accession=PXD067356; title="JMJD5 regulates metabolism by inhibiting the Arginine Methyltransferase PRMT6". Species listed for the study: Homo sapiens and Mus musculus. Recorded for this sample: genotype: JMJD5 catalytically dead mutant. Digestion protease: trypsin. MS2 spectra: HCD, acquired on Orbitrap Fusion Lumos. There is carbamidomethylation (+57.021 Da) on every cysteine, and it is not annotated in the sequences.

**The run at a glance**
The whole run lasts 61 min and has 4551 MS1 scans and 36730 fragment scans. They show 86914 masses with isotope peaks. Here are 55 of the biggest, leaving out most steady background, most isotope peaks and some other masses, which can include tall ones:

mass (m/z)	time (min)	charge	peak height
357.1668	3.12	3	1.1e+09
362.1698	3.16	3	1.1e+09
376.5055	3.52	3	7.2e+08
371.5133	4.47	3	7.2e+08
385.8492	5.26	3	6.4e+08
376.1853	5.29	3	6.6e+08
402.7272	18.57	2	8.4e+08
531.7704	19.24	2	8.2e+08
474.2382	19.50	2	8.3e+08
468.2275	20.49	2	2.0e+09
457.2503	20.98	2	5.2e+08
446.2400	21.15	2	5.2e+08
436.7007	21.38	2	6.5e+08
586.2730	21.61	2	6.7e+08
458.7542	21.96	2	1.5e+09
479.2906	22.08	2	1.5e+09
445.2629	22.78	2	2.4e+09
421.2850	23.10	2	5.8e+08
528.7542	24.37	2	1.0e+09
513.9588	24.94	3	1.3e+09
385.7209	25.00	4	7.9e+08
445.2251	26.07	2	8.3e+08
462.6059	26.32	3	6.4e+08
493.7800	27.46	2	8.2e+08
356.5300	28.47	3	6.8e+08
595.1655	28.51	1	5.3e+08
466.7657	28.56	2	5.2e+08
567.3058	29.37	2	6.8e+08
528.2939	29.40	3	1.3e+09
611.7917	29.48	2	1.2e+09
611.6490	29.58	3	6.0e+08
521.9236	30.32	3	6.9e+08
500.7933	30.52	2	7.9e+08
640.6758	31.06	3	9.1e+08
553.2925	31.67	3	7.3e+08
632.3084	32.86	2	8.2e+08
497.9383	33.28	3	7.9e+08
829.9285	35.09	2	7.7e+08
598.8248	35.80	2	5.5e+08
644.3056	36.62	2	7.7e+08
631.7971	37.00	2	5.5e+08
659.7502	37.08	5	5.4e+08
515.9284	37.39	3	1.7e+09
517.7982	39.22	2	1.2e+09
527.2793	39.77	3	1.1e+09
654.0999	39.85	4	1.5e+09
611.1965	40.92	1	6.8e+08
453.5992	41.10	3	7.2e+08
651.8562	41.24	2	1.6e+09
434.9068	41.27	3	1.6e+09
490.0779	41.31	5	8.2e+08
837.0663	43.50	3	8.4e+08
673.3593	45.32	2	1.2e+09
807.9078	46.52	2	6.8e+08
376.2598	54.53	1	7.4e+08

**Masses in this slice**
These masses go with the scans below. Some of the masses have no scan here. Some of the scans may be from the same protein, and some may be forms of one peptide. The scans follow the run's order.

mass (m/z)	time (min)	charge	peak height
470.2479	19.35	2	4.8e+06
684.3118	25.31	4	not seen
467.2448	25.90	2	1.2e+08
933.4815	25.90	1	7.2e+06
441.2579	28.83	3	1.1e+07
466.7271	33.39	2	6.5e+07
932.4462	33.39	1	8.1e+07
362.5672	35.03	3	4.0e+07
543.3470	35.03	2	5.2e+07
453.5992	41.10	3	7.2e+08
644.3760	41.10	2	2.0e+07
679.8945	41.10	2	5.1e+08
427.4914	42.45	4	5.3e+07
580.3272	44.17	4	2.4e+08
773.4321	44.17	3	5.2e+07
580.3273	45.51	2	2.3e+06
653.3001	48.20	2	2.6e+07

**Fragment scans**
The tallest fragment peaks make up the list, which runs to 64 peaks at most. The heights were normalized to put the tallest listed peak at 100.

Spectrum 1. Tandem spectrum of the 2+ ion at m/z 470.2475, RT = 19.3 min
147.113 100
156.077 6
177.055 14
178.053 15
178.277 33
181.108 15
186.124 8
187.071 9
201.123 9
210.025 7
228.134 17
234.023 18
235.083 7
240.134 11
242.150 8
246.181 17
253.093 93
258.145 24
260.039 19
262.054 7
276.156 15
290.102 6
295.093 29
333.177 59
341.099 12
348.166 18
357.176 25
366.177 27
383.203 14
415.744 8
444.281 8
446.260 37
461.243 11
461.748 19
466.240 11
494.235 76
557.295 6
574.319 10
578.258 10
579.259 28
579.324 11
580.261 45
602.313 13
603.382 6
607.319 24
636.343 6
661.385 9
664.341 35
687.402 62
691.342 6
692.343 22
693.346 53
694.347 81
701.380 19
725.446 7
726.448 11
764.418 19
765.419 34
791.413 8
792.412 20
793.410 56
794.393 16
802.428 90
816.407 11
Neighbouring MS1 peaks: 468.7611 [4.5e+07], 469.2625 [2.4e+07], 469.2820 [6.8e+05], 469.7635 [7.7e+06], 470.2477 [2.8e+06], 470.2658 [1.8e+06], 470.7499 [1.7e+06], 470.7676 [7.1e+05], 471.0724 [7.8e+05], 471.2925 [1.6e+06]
Explained peaks: y1 (147.113), b2 (253.093), y7 (802.428), b4 (494.235), y6 (687.402), y3 (333.177), y4 (446.260), b6 (664.341), b3 (366.177), internal DLQ (357.176), y2-H2O (258.145), b5 (607.319), b3-H2O (348.166), y2 (276.156), a4 (466.240), precursor-H2O 2+ (461.243), a5 (579.324), y5 (574.319), internal GE (187.071), internal LQ (242.150), b2-H2O (235.083), y5-NH3 (557.295), a6 (636.343)
Candidate sequences:
- HDLQIGEK (99%)

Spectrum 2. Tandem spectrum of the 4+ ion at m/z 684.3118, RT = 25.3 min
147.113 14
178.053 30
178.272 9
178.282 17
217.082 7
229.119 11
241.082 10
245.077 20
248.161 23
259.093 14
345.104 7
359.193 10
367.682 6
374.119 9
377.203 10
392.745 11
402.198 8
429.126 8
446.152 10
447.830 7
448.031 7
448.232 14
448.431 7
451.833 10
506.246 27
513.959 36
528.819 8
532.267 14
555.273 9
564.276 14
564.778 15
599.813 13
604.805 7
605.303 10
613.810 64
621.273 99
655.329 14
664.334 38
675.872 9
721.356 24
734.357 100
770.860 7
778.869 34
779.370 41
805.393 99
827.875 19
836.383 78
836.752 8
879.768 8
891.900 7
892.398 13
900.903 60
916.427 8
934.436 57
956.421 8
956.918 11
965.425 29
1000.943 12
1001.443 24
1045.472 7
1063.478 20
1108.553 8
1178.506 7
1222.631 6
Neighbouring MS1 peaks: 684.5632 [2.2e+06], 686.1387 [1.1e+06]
Explained peaks: y6 (734.357), y5 (621.273), y7 (805.393), b16 2+ (836.383), b12 2+ (613.810), b17 2+ (900.903), y8 (934.436), b15 2+ isotope (779.370), b13 2+ (664.334), b15 2+ (778.869), b18 2+ (965.425), y4 (506.246), b19 2+ isotope (1001.443), b14 2+ (721.356), y2 (248.161), y9 (1063.478), internal DE (245.077), b16-NH3 2+ (827.875), b11 2+ isotope (564.778), b13-H2O 2+ (655.329), b11 2+ (564.276), internal EE (259.093), y1 (147.113), b17-NH3 2+ (892.398), b19 2+ (1000.943), b18-NH3 2+ (956.918), internal LD (229.119), y3-H2O (359.193), internal TNDD (446.152), y3 (377.203), b12-NH3 2+ (605.303), internal EE-H2O (241.082), b11-H2O 2+ (555.273), internal DEE (374.119), b4 (402.198), y8-H2O (916.427), b18-H2O 2+ (956.421), y10 (1178.506), internal NDD (345.104), b17-H2O 2+ (891.900), b12-H2O 2+ (604.805), internal DE-CO (217.082), y9-H2O (1045.472), y6 2+ (367.682)
Candidate sequences:
- KASN[+0.9840]GNARPETVTNDDEEALDEETK (90%)

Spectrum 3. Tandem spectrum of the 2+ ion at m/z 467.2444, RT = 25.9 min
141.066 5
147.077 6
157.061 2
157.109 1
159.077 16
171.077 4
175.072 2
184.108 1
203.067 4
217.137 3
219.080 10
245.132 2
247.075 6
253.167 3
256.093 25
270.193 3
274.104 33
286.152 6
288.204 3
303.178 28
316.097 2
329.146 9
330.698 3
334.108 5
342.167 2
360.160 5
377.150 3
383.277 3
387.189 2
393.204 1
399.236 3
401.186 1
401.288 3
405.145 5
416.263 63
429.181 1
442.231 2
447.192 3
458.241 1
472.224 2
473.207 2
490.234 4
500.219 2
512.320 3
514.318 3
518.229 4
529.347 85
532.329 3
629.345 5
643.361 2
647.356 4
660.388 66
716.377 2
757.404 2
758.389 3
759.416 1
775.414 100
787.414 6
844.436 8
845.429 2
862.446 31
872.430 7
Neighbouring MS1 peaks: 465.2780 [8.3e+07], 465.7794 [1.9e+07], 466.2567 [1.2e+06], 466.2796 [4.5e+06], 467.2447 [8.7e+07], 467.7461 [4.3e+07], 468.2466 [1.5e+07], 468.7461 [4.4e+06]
Explained peaks: y6 (775.414), y4 (529.347), y5 (660.388), y3 (416.263), b3 (274.104), y7 (862.446), y2 (303.178), b3-H2O (256.093), b2 (159.077), internal DM-CO (219.080), y7-H2O (844.436), y2-NH3 (286.152), b7 (787.414), internal DM (247.075), y1 (147.077), internal SDM (334.108), b4 (405.145), b2-H2O (141.066), internal DML (360.160), internal SD (203.067), b5 (518.229), a5 (490.234), y3-NH3 (399.236), y6-NH3 (758.389), internal SDML (447.192), a4 (377.150), internal IR (270.193), internal LIR (383.277), y5 2+ (330.698), internal MLIR (514.318), internal ML-CO (217.137), y4-NH3 (512.320), internal ML (245.132), y6-H2O (757.404), internal SDM-H2O (316.097), y5-NH3 (643.361), internal SD-CO (175.072), b5-H2O (500.219), y7-NH3 (845.429), a7 (759.416), precursor-H2O 2+ (458.241)
Candidate sequences:
- ASDMLIRQ (99%)

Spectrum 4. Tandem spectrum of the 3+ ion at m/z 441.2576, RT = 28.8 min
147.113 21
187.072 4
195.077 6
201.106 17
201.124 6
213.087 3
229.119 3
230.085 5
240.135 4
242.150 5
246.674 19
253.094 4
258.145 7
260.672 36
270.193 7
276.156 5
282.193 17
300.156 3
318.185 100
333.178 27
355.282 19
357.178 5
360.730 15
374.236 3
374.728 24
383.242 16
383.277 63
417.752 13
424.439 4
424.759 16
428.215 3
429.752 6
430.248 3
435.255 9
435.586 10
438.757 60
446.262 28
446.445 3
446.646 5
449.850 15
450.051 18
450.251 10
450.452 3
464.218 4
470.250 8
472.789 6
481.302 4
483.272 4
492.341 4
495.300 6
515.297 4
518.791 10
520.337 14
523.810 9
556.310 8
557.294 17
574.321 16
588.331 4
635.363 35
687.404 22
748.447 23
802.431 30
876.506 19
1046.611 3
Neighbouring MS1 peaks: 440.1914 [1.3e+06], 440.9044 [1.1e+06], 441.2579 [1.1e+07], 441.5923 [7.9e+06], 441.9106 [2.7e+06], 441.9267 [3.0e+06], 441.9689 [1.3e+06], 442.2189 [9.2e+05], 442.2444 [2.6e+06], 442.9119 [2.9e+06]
Against scan 1, this peptide measures about 382.27 Da heavier. The peaks in common include scan 1's y1, y2, y3, y4, y5, y6 and y7. Shifted by that mass: scan 1's b2 to 635.363 (b5 here), b3 to 748.447 (b6 here), b4 to 876.506 (b7 here), b6 to 1046.611 (b9 here).
Explained peaks: b5 2+ (318.185), b3 (383.277), b7 2+ (438.757), b4 2+ (260.672), b5 (635.363), y7 (802.431), y4 (446.262), y3 (333.178), b6 2+ (374.728), b6 (748.447), y6 (687.404), y1 (147.113), b7 (876.506), a3 (355.282), y5-NH3 (557.294), y5 (574.321), b4 (520.337), precursor-NH3 3+ (435.586), b9 2+ (523.810), precursor-H2O 3+ (435.255), y5-H2O (556.310), y8 2+ (470.250), y2-H2O (258.145), b2 (270.193), b7-H2O 2+ (429.752), b8 2+ (495.300), internal DL-CO (201.124), internal LQ (242.150), internal DLQ (357.178), y2 (276.156), internal GE (187.072), internal HD (253.094), b10 2+ (588.331), a4 (492.341), b9-NH3 2+ (515.297), internal DL (229.119), b7-NH3 2+ (430.248), internal QIGE (428.215), b9 (1046.611), internal IGE (300.156)
Candidate sequences:
- RLLHDLQIGEK (99%)

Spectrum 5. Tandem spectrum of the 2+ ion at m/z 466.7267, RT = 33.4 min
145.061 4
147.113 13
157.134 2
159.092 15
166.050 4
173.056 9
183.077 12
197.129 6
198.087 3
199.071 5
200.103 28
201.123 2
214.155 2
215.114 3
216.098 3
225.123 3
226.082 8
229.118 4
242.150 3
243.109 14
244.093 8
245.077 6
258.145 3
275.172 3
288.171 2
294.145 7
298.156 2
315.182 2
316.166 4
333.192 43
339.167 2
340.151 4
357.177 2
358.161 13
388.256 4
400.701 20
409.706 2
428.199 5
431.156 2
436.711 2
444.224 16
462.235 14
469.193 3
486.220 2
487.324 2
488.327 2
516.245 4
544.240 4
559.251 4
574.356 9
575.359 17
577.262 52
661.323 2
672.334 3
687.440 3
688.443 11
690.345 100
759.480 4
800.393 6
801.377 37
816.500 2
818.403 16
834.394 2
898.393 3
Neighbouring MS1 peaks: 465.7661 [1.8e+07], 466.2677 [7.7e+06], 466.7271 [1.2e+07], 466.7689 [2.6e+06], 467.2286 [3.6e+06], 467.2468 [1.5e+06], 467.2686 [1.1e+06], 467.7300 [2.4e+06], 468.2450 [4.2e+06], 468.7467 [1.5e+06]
Explained peaks: y5 (690.345), y4 (577.262), y2 (333.192), y6-NH3 (801.377), y6-H2O 2+ (400.701), y3-H2O (444.224), y6 (818.403), imm(W) (159.092), y3 (462.235), b2 (243.109), y1 (147.113), internal LDE (358.161), b2-NH3 (226.082), internal DE (245.077), y6-H2O (800.393), internal LD (229.118), y2-NH3 (316.166), y4-H2O (559.251), internal LDEW (544.240), internal LDE-H2O (340.151), a2 (215.114), internal QL (242.150), y5-H2O (672.334), b3-NH3 (339.167), internal QLDE (486.220), internal DEW (431.156), y2-H2O (315.182), internal QLD (357.177), internal LD-CO (201.123), y6 2+ (409.706), internal QL-CO (214.155)
Candidate sequences:
- [+43.0058]-AQLDEWK (85%)

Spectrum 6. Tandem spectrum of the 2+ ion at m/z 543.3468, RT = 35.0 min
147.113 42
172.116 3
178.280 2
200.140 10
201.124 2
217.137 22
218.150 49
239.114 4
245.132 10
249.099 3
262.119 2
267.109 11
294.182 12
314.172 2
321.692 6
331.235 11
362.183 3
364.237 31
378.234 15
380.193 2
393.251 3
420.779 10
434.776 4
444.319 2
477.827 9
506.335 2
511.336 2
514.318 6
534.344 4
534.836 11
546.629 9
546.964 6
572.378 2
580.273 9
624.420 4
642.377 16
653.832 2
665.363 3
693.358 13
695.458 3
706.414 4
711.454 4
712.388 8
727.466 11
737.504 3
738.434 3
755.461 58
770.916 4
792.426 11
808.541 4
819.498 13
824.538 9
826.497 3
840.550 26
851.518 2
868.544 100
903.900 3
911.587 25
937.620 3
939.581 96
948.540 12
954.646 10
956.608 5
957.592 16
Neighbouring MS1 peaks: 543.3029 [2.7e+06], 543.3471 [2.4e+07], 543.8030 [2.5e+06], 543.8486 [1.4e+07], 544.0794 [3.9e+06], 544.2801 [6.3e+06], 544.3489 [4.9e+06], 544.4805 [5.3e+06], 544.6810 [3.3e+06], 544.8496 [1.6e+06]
Explained peaks: b7 (868.544), b8 (939.581), b6 (755.461), y2 (218.150), y1 (147.113), a7 (840.550), a8 (911.587), a2 (217.137), b5 (642.377), b6 2+ (378.234), a6 (727.466), precursor-NH3 2+ (534.836), y3 (331.235), b2 (245.132), y2-H2O (200.140), y8 (954.646), y7-NH3 (824.538), y8 2+ (477.827), b4 (514.318), b5 2+ (321.692), b7 2+ (434.776), precursor-H2O 2+ (534.344), y6-NH3 (711.454), b6-NH3 (738.434), y8-NH3 (937.620), y5 (572.378), y2-NH3 (201.124), b7-NH3 (851.518), y4 (444.319), internal LIRQ (511.336)
Candidate sequences:
- MLIRQLLAK (99%)

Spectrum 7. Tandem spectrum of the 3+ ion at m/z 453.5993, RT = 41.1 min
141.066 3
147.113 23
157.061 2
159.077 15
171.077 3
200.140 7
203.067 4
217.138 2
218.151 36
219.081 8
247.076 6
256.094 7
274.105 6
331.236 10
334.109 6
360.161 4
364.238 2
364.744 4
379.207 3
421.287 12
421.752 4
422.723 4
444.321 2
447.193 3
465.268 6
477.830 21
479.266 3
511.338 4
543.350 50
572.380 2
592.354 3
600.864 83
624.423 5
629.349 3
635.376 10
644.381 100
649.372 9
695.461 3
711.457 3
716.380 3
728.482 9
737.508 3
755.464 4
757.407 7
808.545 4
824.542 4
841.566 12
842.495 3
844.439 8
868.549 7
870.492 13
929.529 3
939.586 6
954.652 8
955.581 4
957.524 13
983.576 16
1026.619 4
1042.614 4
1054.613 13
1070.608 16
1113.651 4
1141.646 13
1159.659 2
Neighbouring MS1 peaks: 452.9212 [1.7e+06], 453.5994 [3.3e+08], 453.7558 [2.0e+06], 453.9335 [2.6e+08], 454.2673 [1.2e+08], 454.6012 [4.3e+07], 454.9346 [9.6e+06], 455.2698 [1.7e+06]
Against scan 6, this peptide measures about 273.10 Da heavier. Shared peaks include scan 6's y1, y2, y3, y4, y5, y8 and y8 2+. Shifted by that mass: scan 6's b7 to 1141.646 (b10 here).
Explained peaks: y11 2+ (644.381), y10 2+ (600.864), y9 2+ (543.350), y2 (218.151), y1 (147.113), y8 2+ (477.830), b2 (159.077), b10 (1141.646), y7 2+ (421.287), y7 (841.566), y3 (331.236), y11-H2O 2+ (635.376), y6 (728.482), internal DM-CO (219.081), y8 (954.652), b3-H2O (256.094), y2-H2O (200.140), b3 (274.105), internal SDM (334.109), internal DM (247.076), y6 2+ (364.744), internal SD (203.067), y7-NH3 (824.542), internal LIRQ (511.338), a10 (1113.651), internal DML (360.161), internal SDML (447.193), y10-NH3 2+ (592.354), y6-NH3 (711.457), b2-H2O (141.066), y5 (572.380), y4 (444.321)
Candidate sequences:
- ASDMLIRQLLAK (99%)

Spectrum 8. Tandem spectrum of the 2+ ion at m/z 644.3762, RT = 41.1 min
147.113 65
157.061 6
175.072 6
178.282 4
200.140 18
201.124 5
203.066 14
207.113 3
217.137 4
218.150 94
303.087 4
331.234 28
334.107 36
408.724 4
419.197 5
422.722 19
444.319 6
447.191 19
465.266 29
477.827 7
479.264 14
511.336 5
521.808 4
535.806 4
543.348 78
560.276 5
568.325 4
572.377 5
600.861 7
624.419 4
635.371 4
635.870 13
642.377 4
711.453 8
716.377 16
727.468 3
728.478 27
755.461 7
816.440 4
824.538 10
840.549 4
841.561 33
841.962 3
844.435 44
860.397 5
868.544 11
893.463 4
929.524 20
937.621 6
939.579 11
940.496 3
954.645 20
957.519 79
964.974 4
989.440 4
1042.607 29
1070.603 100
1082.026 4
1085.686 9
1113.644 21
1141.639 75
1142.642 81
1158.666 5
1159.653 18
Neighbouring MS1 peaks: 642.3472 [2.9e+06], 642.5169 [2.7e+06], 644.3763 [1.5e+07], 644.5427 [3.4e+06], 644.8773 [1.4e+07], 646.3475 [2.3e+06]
Compared with scan 7, this peptide measures about 71.04 Da lighter. The two peak together, so the shorter may have broken off the longer in the ion source. Shared peaks include that scan's y4, y5, y6, y7, y8, y8 2+, y9 2+ and y10 2+. Shifted by that mass: that scan's b3 to 203.066 (b2 here), b10 to 1070.603 (b9 here).
Explained peaks: b9 (1070.603), y2 (218.150), b10 isotope (1142.642), b8 (957.519), y9 2+ (543.348), b10 (1141.639), y1 (147.113), b7 (844.435), b3 (334.107), y7 (841.561), a9 (1042.607), y3 (331.234), y6 (728.478), a10 (1113.644), a8 (929.524), y8 (954.645), b4 (447.191), b7 2+ (422.722), y2-H2O (200.140), b6 (716.377), b2 (203.066), b8 2+ (479.264), precursor-NH3 2+ (635.870), y7-NH3 (824.538), y9 (1085.686), y6-NH3 (711.453), y8 2+ (477.827), y10 2+ (600.861), a2 (175.072), y4 (444.319), y8-NH3 (937.621), y2-NH3 (201.124), internal LIRQ (511.336), a4 (419.197), b5 (560.276), y5 (572.377), precursor-H2O 2+ (635.371), a7 (816.440), b9 2+ (535.806), b8-NH3 (940.496)
Candidate sequences:
- SDMLIRQLLAK (99%)

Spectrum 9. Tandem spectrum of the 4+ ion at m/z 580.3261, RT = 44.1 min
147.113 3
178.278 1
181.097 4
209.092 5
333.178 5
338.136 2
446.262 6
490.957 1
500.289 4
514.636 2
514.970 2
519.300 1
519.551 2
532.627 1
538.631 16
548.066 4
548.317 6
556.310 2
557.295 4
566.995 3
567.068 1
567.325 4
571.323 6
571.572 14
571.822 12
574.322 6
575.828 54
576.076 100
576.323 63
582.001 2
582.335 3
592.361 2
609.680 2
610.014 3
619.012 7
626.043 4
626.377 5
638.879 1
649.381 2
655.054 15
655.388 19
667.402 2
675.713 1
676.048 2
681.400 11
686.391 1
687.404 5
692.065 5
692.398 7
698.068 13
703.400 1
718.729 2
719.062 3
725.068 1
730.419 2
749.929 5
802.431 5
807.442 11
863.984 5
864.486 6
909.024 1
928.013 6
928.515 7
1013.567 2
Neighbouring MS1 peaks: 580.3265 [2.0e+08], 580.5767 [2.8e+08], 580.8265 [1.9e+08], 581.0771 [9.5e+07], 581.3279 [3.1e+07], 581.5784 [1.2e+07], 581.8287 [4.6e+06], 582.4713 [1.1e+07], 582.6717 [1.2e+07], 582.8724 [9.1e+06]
Against scan 4, this peptide measures about 996.52 Da heavier. Recurring here: that scan's y1, y3, y4, y5, y6 and y7.
Explained peaks: precursor-NH3 4+ (576.076), precursor-NH3 4+ isotope (576.323), precursor-H2O 4+ (575.828), y17 3+ isotope (655.388), y17 3+ (655.054), y18 3+ (698.068), b14-H2O 2+ (807.442), b12-H2O 2+ (681.400), b16-NH3 2+ (928.515), y4 (446.262), b15-H2O 2+ isotope (864.486), y19 4+ isotope (548.317), y5 (574.322), b16-H2O 2+ (928.013), y7 (802.431), b15-H2O 2+ (863.984), y6 (687.404), b2-H2O (209.092), y16 3+ isotope (626.377), y3 (333.178), b13-H2O 2+ (749.929), y19 4+ (548.066), y16 3+ (626.043), y5-NH3 (557.295), y1 (147.113), b15 3+ (582.335), y15 3+ (592.361), y19 3+ (730.419), b3-H2O (338.136), y5-H2O (556.310), b18-NH3 2+ (1013.567)
Candidate sequences:
- EPESTLRALRLLHDLQIGEK (99%)

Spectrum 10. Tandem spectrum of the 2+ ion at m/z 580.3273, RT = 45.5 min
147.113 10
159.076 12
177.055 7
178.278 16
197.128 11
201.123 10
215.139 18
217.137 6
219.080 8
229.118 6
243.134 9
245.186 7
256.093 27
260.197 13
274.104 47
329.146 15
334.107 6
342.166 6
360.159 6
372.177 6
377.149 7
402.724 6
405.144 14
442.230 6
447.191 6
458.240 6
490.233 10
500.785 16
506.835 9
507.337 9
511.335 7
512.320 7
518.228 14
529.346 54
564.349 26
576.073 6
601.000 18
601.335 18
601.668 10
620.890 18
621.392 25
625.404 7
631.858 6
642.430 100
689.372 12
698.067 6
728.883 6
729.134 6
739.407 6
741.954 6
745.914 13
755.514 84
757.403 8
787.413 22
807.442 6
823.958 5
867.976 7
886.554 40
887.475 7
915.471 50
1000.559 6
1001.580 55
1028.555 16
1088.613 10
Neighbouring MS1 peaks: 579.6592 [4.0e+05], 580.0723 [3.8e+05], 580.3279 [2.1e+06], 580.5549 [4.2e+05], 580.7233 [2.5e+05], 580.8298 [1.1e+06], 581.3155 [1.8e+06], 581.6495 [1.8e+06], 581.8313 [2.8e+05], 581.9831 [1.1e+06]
Relative to scan 7, the neutral mass is about 199.14 Da lighter. Shared peaks include that scan's b2 and b3. Shifted by that mass: that scan's y4 to 245.186 (y2 here), y6 to 529.346 (y4 here), y7 to 642.430 (y5 here), y8 to 755.514 (y6 here).
Explained peaks: y5 (642.430), y6 (755.514), y8 (1001.580), y4 (529.346), b8 (915.471), b3 (274.104), y7 (886.554), b3-H2O (256.093), b7 (787.413), b9 (1028.555), b5 (518.228), b4 (405.144), b2 (159.076), a5 (490.233), y9 (1088.613), y2 (245.186), a8 (887.475), y5-NH3 (625.404), a4 (377.149), y4-H2O (511.335), y4-NH3 (512.320), internal SDML (447.191), internal SDM (334.107), b8 2+ (458.240), a9 (1000.559), internal DML (360.159)
Candidate sequences:
- ASDMLIRQLL (99%)

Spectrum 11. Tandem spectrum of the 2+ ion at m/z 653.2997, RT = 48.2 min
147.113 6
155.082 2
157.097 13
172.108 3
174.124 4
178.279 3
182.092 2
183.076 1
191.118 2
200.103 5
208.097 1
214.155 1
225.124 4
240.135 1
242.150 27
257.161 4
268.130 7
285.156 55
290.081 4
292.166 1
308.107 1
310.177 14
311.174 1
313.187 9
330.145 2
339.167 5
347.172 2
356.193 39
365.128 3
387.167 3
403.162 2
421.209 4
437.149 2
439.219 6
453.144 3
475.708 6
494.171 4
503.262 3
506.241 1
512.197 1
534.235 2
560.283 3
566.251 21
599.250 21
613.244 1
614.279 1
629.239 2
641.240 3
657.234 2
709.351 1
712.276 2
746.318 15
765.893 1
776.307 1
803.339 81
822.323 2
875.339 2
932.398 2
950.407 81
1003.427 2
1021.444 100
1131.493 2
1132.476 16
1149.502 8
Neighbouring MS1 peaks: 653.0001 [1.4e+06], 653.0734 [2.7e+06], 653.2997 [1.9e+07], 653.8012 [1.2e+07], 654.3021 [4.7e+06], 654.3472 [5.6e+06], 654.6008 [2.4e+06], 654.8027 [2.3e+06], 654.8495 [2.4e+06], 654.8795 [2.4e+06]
Explained peaks: y8 (1021.444), y6 (803.339), y7 (950.407), b2 (285.156), b3 (356.193), y9-H2O 2+ (566.251), y4 (599.250), y9-NH3 (1132.476), y5 (746.318), y2 (310.177), b1 (157.097), y9 (1149.502), b2-NH3 (268.130), y1 (147.113), y3 (439.219), y7 2+ (475.708), b3-NH3 (339.167), internal QA (200.103), internal CE (290.081), y3-H2O (421.209), internal GFCE (494.171), a2 (257.161), b5 (560.283), b4 (503.262), internal GFC (365.128), internal QA-CO (172.108), internal CEY (453.144), y9-H2O (1131.493), y8-H2O (1003.427), y7-H2O (932.398), internal FCE (437.149), internal QAF (347.172), y2-H2O (292.166), internal FGFC (512.197), internal FC (308.107)
Candidate sequences:
- [+43.0058]-LQAFGFCEYK (80%)

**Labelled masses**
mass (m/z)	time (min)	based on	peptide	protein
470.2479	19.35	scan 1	HDLQIGEK	RBM25
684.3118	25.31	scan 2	KASN[+0.9840]GNARPETVTNDDEEALDEETK	RBM25
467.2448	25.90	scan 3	ASDMLIRQ	RBM25
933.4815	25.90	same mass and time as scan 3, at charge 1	ASDMLIRQ	RBM25
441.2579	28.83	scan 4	RLLHDLQIGEK	RBM25
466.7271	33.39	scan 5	[+43.0058]-AQLDEWK	RBM25
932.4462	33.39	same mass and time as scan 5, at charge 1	[+43.0058]-AQLDEWK	RBM25
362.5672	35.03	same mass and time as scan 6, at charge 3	MLIRQLLAK	RBM25
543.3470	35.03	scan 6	MLIRQLLAK	RBM25
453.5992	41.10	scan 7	ASDMLIRQLLAK	RBM25
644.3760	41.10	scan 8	SDMLIRQLLAK	RBM25
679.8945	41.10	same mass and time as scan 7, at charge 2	ASDMLIRQLLAK	RBM25
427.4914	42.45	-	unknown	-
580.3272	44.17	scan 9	EPESTLRALRLLHDLQIGEK	RBM25
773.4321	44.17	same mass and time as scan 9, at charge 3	EPESTLRALRLLHDLQIGEK	RBM25
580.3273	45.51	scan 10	ASDMLIRQLL	RBM25
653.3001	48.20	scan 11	[+43.0058]-LQAFGFCEYK (uncertain)	RBM25, if the peptide is right

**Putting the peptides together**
- Scans 1, 2, 3, 4, 5, 6, 7, 8, 9 and 10: 10 peptides of RNA-binding protein 25 (RBM25, P49756). These scans cover residues 98-109, 136-155, 167-173 and 177-201 of its 843 residues. Scan 11 may belong here too.